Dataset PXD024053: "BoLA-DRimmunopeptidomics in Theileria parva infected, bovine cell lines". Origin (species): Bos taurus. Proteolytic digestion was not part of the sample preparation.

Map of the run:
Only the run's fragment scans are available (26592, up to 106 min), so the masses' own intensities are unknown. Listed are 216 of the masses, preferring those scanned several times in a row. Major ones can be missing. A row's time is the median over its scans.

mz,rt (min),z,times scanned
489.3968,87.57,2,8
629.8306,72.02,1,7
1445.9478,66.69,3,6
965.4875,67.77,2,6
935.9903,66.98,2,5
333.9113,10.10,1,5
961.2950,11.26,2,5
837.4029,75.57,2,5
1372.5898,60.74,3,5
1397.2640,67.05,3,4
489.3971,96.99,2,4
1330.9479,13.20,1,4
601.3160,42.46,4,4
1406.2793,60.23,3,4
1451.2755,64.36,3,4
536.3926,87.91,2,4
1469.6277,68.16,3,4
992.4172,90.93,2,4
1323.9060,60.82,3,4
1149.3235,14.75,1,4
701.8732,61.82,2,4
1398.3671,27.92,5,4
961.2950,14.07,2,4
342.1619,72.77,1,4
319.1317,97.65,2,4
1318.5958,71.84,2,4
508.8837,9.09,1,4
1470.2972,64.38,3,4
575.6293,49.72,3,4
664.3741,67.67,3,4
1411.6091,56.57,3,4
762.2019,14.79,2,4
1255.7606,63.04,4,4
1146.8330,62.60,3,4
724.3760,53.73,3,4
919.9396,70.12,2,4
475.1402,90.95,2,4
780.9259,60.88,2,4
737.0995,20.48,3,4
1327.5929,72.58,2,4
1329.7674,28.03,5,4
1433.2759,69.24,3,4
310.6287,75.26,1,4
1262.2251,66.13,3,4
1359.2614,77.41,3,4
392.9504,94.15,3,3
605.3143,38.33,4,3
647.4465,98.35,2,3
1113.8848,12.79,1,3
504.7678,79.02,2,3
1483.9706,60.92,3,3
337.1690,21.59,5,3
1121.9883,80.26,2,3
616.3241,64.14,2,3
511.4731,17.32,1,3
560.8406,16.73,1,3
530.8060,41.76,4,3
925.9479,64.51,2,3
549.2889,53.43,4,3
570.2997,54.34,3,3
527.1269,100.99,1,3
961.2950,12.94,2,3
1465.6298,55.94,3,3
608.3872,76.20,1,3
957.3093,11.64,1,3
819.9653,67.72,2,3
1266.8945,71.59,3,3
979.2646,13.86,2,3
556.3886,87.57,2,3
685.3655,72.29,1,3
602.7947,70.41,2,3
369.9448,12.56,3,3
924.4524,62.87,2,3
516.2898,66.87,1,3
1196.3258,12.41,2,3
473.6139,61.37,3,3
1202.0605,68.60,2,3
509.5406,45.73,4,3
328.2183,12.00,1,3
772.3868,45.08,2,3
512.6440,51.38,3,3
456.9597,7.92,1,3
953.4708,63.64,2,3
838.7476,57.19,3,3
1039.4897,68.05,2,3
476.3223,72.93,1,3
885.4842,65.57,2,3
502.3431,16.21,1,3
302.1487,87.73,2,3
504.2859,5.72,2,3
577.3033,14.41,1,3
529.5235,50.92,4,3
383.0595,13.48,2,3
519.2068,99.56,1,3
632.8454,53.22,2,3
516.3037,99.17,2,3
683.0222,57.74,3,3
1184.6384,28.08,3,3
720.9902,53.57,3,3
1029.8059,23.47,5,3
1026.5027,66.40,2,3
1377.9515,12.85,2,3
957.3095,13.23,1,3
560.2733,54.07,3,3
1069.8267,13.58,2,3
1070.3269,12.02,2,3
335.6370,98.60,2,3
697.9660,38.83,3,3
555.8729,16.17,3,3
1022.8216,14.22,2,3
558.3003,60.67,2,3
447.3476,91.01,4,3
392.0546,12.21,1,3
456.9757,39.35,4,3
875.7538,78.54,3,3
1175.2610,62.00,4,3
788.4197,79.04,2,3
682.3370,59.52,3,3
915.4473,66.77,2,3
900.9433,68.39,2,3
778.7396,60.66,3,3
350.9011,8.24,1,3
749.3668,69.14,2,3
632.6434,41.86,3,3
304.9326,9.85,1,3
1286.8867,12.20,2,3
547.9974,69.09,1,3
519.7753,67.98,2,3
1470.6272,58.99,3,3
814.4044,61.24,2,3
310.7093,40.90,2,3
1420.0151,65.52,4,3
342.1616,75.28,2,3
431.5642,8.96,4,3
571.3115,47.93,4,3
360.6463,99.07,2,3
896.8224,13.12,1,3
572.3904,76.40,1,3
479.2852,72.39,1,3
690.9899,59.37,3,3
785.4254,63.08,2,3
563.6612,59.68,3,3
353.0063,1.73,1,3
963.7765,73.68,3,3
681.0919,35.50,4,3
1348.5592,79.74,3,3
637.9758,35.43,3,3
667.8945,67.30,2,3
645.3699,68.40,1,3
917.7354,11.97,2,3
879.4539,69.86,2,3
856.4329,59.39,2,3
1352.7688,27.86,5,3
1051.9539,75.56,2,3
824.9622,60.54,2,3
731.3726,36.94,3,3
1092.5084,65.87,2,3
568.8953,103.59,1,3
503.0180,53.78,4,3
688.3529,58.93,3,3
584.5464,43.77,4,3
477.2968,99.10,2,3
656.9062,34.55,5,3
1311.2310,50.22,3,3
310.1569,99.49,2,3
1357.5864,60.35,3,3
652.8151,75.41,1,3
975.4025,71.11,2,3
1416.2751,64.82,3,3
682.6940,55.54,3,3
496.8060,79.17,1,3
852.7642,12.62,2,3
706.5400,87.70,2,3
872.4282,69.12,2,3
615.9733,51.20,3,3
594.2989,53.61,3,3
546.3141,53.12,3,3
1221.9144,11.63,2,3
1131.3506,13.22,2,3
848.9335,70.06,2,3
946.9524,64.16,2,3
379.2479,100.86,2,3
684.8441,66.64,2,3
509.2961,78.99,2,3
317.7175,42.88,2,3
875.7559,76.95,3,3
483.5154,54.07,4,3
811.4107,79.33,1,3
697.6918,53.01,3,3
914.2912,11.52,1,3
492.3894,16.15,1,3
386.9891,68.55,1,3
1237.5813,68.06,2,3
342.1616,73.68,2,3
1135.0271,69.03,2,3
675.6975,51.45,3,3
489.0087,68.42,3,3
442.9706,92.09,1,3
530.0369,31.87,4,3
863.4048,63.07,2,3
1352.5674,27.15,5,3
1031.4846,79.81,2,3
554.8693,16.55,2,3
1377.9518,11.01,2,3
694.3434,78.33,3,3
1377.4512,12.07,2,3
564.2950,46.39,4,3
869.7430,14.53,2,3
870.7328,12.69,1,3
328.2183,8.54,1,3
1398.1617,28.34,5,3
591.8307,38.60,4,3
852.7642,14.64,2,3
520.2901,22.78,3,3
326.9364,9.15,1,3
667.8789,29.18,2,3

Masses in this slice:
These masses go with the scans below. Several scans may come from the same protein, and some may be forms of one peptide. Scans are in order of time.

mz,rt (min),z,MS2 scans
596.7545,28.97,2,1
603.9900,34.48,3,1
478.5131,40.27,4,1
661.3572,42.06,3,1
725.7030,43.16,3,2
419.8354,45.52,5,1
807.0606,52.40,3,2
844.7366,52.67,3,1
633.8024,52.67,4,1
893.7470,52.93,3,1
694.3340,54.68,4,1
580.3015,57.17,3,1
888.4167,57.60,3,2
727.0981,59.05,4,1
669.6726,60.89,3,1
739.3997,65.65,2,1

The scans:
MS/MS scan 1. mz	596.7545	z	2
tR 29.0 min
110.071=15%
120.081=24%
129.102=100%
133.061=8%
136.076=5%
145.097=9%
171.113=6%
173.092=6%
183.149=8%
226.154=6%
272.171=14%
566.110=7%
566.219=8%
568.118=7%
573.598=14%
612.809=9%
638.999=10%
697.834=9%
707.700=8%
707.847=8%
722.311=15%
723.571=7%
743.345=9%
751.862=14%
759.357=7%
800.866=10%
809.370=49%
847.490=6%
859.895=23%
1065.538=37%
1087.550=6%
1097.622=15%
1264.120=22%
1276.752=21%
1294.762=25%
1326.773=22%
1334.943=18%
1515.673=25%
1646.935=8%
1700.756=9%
Peptide: not identified

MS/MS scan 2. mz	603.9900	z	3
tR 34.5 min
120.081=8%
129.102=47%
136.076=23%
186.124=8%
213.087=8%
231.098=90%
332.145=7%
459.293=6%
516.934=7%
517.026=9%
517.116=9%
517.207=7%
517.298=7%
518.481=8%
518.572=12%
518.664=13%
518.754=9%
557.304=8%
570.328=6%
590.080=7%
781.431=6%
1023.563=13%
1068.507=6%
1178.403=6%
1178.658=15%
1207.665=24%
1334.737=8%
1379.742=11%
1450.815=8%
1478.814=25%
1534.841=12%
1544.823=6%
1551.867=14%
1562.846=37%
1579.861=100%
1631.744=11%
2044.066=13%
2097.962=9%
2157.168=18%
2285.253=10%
Peptide: KKQFSQYIKNNVTPD
P(correct): 90%
Assignments: 231.098 [y2], 332.145 [y3], 129.102 [b2^2+], 1023.563 [b8], 1379.742 [b11], 1478.814 [b12], 1579.861 [b13], 213.087 [y2-H2O], 1562.846 [b13-NH3], 781.431 [b13-H2O^2+], 1450.815 [a12], 1551.867 [a13], 120.081 [imm(F)], 136.076 [imm(Y)]

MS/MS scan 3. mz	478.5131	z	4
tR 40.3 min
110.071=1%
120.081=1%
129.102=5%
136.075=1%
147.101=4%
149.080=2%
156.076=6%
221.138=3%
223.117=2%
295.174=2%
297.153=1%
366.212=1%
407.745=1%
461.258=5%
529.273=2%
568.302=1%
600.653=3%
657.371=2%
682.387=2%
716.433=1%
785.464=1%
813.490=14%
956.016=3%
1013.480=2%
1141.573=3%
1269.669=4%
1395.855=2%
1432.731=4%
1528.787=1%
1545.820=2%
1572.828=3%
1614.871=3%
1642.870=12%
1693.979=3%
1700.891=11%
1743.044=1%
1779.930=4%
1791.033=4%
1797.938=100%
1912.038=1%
Peptide: LPQSRFSYFKKYPIH
P(correct): 99%
Assignments: 156.076 [y1], 366.212 [y3], 529.273 [y4], 657.371 [y5], 785.464 [y6], 1572.828 [y12], 1700.891 [y13], 1797.938 [y14], 1545.820 [b12], 1642.870 [b13], 1779.930 [y14-H2O], 1528.787 [b12-NH3], 1614.871 [a13], 956.016 [parent^2+], 110.071 [imm(H)], 120.081 [imm(F)], 136.075 [imm(Y)]

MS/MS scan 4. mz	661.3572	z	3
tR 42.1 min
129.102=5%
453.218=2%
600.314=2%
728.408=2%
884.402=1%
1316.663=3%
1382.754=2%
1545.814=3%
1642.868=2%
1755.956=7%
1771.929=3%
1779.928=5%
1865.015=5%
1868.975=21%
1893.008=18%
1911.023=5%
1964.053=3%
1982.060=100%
Relative to scan 3, the neutral mass is about 71.03 Da heavier. Shared peaks include scan 3's b12 and b13. Shifted by that mass: scan 3's y4 to 600.314 (y5 here), y5 to 728.408 (y6 here), y13 to 1771.929 (y14 here), y14 to 1868.975 (y15 here).
Peptide: LPQSRFSYFKKYPIHA
P(correct): 90%
Assignments: 600.314 [y5], 728.408 [y6], 1771.929 [y14], 1868.975 [y15], 1382.754 [b11], 1545.814 [b12], 1642.868 [b13], 1755.956 [b14], 1893.008 [b15], 1865.015 [a15], 1982.060 [parent]

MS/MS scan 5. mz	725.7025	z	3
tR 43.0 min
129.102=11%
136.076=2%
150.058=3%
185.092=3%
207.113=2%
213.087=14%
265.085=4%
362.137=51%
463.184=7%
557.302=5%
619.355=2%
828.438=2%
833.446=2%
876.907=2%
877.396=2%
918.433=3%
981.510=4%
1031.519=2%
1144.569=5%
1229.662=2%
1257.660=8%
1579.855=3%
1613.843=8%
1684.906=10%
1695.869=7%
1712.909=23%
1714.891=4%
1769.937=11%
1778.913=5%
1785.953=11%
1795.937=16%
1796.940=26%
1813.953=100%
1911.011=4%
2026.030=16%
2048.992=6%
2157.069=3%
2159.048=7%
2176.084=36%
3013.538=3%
Peptide: AYKKQFSQYIKNNVTPDM
P(correct): 99%
Assignments: 150.058 [y1], 265.085 [y2], 362.137 [y3], 463.184 [y4], 918.433 [y8], 1031.519 [y9], 619.355 [b5], 981.510 [b8], 1144.569 [b9], 1257.660 [b10], 1613.843 [b13], 1712.909 [b14], 1813.953 [b15], 1911.011 [b16], 2026.030 [b17], 1695.869 [b14-NH3], 1795.937 [b15-H2O], 1796.940 [b15-NH3], 207.113 [a2], 1229.662 [a10], 1684.906 [a14], 1785.953 [a15], 185.092 [int(PD-CO)], 213.087 [int(PD)], 136.076 [imm(Y)]

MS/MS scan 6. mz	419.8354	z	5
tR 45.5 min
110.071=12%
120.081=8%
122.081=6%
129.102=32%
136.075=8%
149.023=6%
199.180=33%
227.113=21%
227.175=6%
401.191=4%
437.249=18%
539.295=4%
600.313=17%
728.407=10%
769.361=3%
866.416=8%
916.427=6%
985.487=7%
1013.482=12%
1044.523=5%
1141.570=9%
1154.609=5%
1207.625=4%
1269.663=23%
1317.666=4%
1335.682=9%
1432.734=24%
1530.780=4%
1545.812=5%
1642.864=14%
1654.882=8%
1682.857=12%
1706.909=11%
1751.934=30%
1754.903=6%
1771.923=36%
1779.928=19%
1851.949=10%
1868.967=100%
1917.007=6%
Compared with scan 4, the neutral mass is about 113.09 Da heavier. The peaks in common include scan 4's y5, y6, y14 and y15.
Peptide: LLPQSRFSYFKKYPIHA
P(correct): 90%
Assignments: 227.113 [y2], 437.249 [y4], 600.313 [y5], 728.407 [y6], 1771.923 [y14], 1868.967 [y15], 227.175 [b2], 1754.903 [y14-NH3], 1851.949 [y15-NH3], 199.180 [a2], 110.071 [imm(H)], 120.081 [imm(F)], 136.075 [imm(Y)]

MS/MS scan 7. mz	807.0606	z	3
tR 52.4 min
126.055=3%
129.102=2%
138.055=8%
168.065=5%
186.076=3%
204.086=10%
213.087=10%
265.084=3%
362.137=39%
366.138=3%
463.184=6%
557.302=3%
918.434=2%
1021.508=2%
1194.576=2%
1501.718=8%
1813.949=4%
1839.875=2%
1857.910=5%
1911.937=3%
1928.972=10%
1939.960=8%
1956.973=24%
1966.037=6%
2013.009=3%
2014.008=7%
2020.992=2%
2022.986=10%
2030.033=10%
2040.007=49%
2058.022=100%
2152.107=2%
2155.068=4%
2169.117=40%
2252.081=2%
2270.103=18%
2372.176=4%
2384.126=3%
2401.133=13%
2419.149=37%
Compared with scan 5, the neutral mass is about 244.07 Da heavier. The peaks in common include that scan's y2, y3, y4 and y8. Shifted by that mass: scan 5's b10 to 1501.718 (b12 here), b13 to 1857.910 (b15 here), b14 to 1956.973 (b16 here), b15 to 2058.022 (b17 here), b16 to 2155.068 (b18 here).
Peptide: EDAYKKQFSQYIKNNVTPDM
P(correct): 90%
Assignments: 265.084 [y2], 362.137 [y3], 463.184 [y4], 918.434 [y8], 1194.576 [y10], 1501.718 [b12], 1857.910 [b15], 1956.973 [b16], 2058.022 [b17], 2155.068 [b18], 2270.103 [b19], 1939.960 [b16-NH3], 2040.007 [b17-H2O], 2252.081 [b19-H2O], 1928.972 [a16], 2030.033 [a17], 2419.149 [parent], 213.087 [int(PD)]

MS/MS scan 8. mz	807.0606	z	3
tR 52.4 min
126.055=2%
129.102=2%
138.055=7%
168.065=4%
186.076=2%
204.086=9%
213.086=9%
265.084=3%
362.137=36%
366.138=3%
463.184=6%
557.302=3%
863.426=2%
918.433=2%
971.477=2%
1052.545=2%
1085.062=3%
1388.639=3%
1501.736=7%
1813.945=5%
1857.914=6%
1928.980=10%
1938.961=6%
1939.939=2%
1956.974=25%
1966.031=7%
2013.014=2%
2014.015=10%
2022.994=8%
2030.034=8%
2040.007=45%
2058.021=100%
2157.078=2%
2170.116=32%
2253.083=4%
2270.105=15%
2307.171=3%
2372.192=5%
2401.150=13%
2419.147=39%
The same precursor as scan 7 and at about the same time. The peaks in common include that scan's b15, b16, b17, b19, y2, y3, y4 and y8.
Peptide: EDAYKKQFSQYIKNNVTPDM
P(correct): 90%
Assignments: 265.084 [y2], 362.137 [y3], 463.184 [y4], 918.433 [y8], 863.426 [b7], 1388.639 [b11], 1501.736 [b12], 1857.914 [b15], 1956.974 [b16], 2058.021 [b17], 2270.105 [b19], 2157.078 [y18-H2O], 1938.961 [b16-H2O], 1939.939 [b16-NH3], 2040.007 [b17-H2O], 2253.083 [b19-NH3], 1928.980 [a16], 2030.034 [a17], 2419.147 [parent], 213.086 [int(PD)]

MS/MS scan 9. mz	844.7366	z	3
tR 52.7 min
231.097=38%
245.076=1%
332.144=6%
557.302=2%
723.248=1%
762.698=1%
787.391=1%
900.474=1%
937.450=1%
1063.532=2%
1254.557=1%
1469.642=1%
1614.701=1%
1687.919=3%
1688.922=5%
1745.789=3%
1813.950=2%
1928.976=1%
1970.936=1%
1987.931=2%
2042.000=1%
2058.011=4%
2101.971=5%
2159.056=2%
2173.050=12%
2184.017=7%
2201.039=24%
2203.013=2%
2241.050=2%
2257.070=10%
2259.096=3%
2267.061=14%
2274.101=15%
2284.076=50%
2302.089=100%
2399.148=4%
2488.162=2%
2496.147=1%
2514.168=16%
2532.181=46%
Compared with scan 2, the neutral mass is about 722.24 Da heavier. Shared peaks include that scan's y2 and y3. Moved by the same mass: that scan's b8 to 1745.789 (b14 here), b11 to 2101.971 (b17 here), b12 to 2201.039 (b18 here), b13 to 2302.089 (b19 here).
Peptide: EDEDAYKKQFSQYIKNNVTPD
P(correct): 99%
Assignments: 231.097 [y2], 332.144 [y3], 787.391 [y7], 900.474 [y8], 1063.532 [y9], 2159.056 [y18], 245.076 [b2], 723.248 [b6], 1254.557 [b10], 1469.642 [b12], 1745.789 [b14], 937.450 [b15^2+], 1987.931 [b16], 2101.971 [b17], 2201.039 [b18], 2302.089 [b19], 2399.148 [b20], 1614.701 [b13-H2O], 2184.017 [b18-NH3], 2284.076 [b19-H2O], 2173.050 [a18], 2274.101 [a19], 2532.181 [parent]

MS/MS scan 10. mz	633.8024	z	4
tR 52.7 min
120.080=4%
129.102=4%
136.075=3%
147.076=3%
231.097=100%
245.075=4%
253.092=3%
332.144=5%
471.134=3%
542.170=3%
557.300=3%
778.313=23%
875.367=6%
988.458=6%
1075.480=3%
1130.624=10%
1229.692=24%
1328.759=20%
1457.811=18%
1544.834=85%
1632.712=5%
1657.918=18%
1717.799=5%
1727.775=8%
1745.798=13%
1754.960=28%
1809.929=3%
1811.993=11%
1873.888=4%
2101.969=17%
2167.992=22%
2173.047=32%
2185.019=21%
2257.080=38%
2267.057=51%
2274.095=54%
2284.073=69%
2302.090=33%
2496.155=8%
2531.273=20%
Same neutral mass as scan 9, in a different charge state and at about the same time. Shared peaks include scan 9's b2, b14, b17, b19, y2 and y3.
Peptide: EDEDAYKKQFSQYIKNNVTPD
P(correct): 90%
Assignments: 231.097 [y2], 332.144 [y3], 1809.929 [y15], 245.075 [b2], 1632.712 [b13], 1745.798 [b14], 1873.888 [b15], 2101.969 [b17], 2302.090 [b19], 471.134 [b4-H2O], 542.170 [b5-H2O], 1727.775 [b14-H2O], 2284.073 [b19-H2O], 1717.799 [a14], 2274.095 [a19], 120.080 [imm(F)], 136.075 [imm(Y)]
Likely interfering peptide: DHFSSFGPISEVVVVKDRETQR/4 at m/z 633.83, with 253.092 [b2], 778.313 [b7], 875.367 [b8], 1075.480 [b10], 1130.624 [y9], 1229.692 [y10], 1328.759 [y11], 1544.834 [y13], 1657.918 [y14], 1754.960 [y15], 1811.993 [y16]

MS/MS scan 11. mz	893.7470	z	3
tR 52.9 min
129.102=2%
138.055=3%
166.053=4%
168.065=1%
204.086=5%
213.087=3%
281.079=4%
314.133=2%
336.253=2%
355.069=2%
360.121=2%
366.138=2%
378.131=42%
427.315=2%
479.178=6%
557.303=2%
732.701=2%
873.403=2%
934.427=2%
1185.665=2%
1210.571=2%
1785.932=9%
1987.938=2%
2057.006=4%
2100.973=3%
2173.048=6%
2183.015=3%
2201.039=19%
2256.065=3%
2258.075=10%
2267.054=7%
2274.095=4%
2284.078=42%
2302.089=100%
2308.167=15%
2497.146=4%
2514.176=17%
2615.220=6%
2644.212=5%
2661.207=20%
Compared with scan 9, the neutral mass is about 147.03 Da heavier. Recurring here: that scan's b16, b18 and b19. Moved by the same mass: that scan's y2 to 378.131 (y3 here), y3 to 479.178 (y4 here), y7 to 934.427 (y8 here), y9 to 1210.571 (y10 here).
Peptide: EDEDAYKKQFSQYIKNNVTPDM[Oxidation]
P(correct): 90%
Assignments: 166.053 [y1], 281.079 [y2], 378.131 [y3], 479.178 [y4], 934.427 [y8], 1210.571 [y10], 873.403 [b14^2+], 1987.938 [b16], 2201.039 [b18], 2302.089 [b19], 2514.176 [b21], 314.133 [y3-CH4SO], 360.121 [y3-H2O], 2173.048 [y18-H2O], 2183.015 [b18-H2O], 2284.078 [b19-H2O], 2497.146 [b21-NH3], 2274.095 [a19], 213.087 [int(PD)]

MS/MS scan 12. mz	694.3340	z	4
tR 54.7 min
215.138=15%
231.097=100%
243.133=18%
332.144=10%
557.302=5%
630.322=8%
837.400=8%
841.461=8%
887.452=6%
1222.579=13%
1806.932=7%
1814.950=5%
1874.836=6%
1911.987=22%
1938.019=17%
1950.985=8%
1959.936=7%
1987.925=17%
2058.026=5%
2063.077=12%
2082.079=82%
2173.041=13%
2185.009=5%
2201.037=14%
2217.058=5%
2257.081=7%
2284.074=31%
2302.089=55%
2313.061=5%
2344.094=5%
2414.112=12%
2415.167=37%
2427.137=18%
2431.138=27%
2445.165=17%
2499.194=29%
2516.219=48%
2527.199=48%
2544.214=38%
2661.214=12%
Against scan 9, the neutral mass is about 242.12 Da heavier. Recurring here: that scan's y2 and y3. Shifted by that mass: that scan's b14 to 1987.925 (b16 here), b17 to 2344.094 (b19 here), b19 to 2544.214 (b21 here).
Peptide: IEEDEDAYKKQFSQYIKNNVTPD
P(correct): 90%
Assignments: 231.097 [y2], 332.144 [y3], 2661.214 [y22], 243.133 [b2], 1874.836 [b15], 1987.925 [b16], 2344.094 [b19], 2544.214 [b21], 2527.199 [b21-NH3], 215.138 [a2], 1959.936 [a16], 2516.219 [a21]

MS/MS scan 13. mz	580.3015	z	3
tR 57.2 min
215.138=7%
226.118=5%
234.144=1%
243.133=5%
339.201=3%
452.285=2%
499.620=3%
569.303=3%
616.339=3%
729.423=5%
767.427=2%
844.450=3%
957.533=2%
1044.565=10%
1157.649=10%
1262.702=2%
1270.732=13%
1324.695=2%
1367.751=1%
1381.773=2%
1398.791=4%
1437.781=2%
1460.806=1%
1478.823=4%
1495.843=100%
Peptide: DWIYREPPLPEPAR
P(correct): 60%
Assignments: 569.303 [y5], 1324.695 [y11], 1437.781 [y12]

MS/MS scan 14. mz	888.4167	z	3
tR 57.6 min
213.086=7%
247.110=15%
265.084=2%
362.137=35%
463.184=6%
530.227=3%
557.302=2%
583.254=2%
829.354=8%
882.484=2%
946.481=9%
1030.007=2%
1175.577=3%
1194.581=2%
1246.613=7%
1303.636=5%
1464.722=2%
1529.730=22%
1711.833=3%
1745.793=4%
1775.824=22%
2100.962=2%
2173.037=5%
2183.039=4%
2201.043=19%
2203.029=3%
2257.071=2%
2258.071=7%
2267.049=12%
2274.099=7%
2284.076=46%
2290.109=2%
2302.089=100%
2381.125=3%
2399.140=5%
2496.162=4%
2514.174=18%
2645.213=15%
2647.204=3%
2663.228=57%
Against scan 11, this peptide measures about 15.99 Da lighter. The peaks in common include that scan's b18, b19 and b21. Shifted by that mass: scan 11's y2 to 265.084, y3 to 362.137, y4 to 463.184, y10 to 1194.581.
Peptide: EDEDAYKKQFSQYIKNNVTPDM
P(correct): 90%
Assignments: 265.084 [y2], 362.137 [y3], 463.184 [y4], 1194.581 [y10], 2290.109 [y19], 1745.793 [b14], 2201.043 [b18], 2302.089 [b19], 2399.140 [b20], 2514.174 [b21], 2183.039 [b18-H2O], 2284.076 [b19-H2O], 2381.125 [b20-H2O], 2496.162 [b21-H2O], 2173.037 [a18], 2274.099 [a19], 2663.228 [parent], 213.086 [int(PD)]

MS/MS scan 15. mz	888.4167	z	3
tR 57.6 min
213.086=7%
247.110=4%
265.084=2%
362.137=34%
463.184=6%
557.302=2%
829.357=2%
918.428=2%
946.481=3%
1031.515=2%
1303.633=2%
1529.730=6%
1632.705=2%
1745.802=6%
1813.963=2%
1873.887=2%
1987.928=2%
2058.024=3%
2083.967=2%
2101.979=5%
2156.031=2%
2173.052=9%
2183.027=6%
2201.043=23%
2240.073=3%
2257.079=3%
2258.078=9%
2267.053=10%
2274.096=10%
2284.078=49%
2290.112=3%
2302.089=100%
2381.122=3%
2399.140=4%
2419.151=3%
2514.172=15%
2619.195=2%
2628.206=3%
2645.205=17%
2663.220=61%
Same precursor as scan 14 and at about the same time. Recurring here: that scan's b18, b19, b20, b21, y2, y3, y4 and y19.
Peptide: EDEDAYKKQFSQYIKNNVTPDM
P(correct): 99%
Assignments: 265.084 [y2], 362.137 [y3], 463.184 [y4], 918.428 [y8], 1031.515 [y9], 2290.112 [y19], 2419.151 [y20], 1632.705 [b13], 1745.802 [b14], 1873.887 [b15], 1987.928 [b16], 2101.979 [b17], 2201.043 [b18], 2302.089 [b19], 2399.140 [b20], 2514.172 [b21], 2083.967 [b17-H2O], 2183.027 [b18-H2O], 2284.078 [b19-H2O], 2381.122 [b20-H2O], 2173.052 [a18], 2274.096 [a19], 2663.220 [parent], 213.086 [int(PD)]

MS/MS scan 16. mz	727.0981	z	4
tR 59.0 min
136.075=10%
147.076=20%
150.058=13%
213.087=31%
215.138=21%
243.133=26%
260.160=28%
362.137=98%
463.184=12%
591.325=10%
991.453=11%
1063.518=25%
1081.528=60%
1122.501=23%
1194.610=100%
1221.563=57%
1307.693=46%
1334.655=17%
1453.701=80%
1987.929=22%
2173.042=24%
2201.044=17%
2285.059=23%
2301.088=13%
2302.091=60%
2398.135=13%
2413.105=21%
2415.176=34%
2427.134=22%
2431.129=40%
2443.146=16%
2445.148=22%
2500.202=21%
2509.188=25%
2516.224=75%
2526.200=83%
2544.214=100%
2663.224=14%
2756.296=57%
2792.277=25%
Compared with scan 12, the neutral mass is about 131.06 Da heavier. The peaks in common include that scan's b2, b16 and b21. Moved by the same mass: that scan's y22 to 2792.277 (y23 here).
Peptide: IEEDEDAYKKQFSQYIKNNVTPDM
P(correct): 90%
Assignments: 150.058 [y1], 362.137 [y3], 463.184 [y4], 2663.224 [y22], 2792.277 [y23], 243.133 [b2], 1221.563 [b10], 1987.929 [b16], 2544.214 [b21], 2756.296 [b23], 2526.200 [b21-H2O], 215.138 [a2], 2516.224 [a21], 213.087 [int(PD)], 136.075 [imm(Y)]

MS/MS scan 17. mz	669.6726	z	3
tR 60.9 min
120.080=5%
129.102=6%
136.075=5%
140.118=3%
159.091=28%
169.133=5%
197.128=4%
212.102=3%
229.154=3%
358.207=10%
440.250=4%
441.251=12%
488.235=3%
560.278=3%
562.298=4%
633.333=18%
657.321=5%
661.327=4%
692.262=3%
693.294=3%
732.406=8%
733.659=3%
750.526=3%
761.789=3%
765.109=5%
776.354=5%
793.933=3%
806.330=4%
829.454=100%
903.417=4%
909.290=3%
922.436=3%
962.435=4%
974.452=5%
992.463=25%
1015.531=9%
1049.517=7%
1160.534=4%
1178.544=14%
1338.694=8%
Peptide: DGKQEVYTAWPVAGFPGGK
P(correct): 90%
Assignments: 358.207 [y4], 562.298 [y6], 633.333 [y7], 732.406 [y8], 829.454 [y9], 1015.531 [y10], 657.321 [b6], 992.463 [b9], 1178.544 [b10], 129.102 [y1-H2O], 903.417 [b8-H2O], 974.452 [b9-H2O], 1160.534 [b10-H2O], 922.436 [b18-NH3^2+], 169.133 [int(PV-CO)], 197.128 [int(PV)], 212.102 [int(PGG)], 120.080 [imm(F)], 136.075 [imm(Y)], 159.091 [imm(W)]

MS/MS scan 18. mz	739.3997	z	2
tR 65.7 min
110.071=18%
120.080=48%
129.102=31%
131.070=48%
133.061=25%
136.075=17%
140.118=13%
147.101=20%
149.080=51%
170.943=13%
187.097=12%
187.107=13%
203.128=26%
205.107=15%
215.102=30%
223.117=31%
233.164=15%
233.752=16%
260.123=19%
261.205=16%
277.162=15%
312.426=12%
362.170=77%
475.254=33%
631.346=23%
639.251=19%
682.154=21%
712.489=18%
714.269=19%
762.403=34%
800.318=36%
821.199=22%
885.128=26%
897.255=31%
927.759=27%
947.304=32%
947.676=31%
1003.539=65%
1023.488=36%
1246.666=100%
Peptide: DVFIIQTVSKDVN
P(correct): 99%
Assignments: 133.061 [y1], 762.403 [y7], 215.102 [b2], 362.170 [b3], 475.254 [b4], 1003.539 [b9], 1246.666 [b11], 187.107 [a2], 120.080 [imm(F)]

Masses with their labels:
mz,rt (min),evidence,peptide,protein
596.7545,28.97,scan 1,not assigned,-
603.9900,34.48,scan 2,KKQFSQYIKNNVTPD,RPL5
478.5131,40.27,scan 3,LPQSRFSYFKKYPIH,ATP2C1
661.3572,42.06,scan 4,LPQSRFSYFKKYPIHA,ATP2C1
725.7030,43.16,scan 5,AYKKQFSQYIKNNVTPDM,RPL5
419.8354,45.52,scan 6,LLPQSRFSYFKKYPIHA,ATP2C1
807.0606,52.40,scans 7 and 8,EDAYKKQFSQYIKNNVTPDM,RPL5
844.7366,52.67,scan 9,EDEDAYKKQFSQYIKNNVTPD,RPL5
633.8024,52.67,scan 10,EDEDAYKKQFSQYIKNNVTPD,RPL5
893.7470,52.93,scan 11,EDEDAYKKQFSQYIKNNVTPDM[Oxidation],RPL5
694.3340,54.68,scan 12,IEEDEDAYKKQFSQYIKNNVTPD,RPL5
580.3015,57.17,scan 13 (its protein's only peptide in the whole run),DWIYREPPLPEPAR (uncertain),"C18H19orf48, if the peptide is right (rests on one peptide)"
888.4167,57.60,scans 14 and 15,EDEDAYKKQFSQYIKNNVTPDM,RPL5
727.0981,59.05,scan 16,IEEDEDAYKKQFSQYIKNNVTPDM,RPL5
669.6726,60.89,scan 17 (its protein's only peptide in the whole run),DGKQEVYTAWPVAGFPGGK,SPATA5 (rests on one peptide)
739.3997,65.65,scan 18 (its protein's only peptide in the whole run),DVFIIQTVSKDVN,PRPSAP2 (rests on one peptide)

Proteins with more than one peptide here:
- Scans 2, 5, 7, 8, 9, 10, 11, 12, 14, 15 and 16: 7 peptides of Large ribosomal subunit protein uL18 (RPL5, Q58DW5). These scans cover residues 212-235 of its 297 residues.
- Scans 3, 4 and 6: 3 peptides of Calcium-transporting ATPase type 2C member 1 (ATP2C1, P57709). These scans cover residues 4-20 of its 953 residues.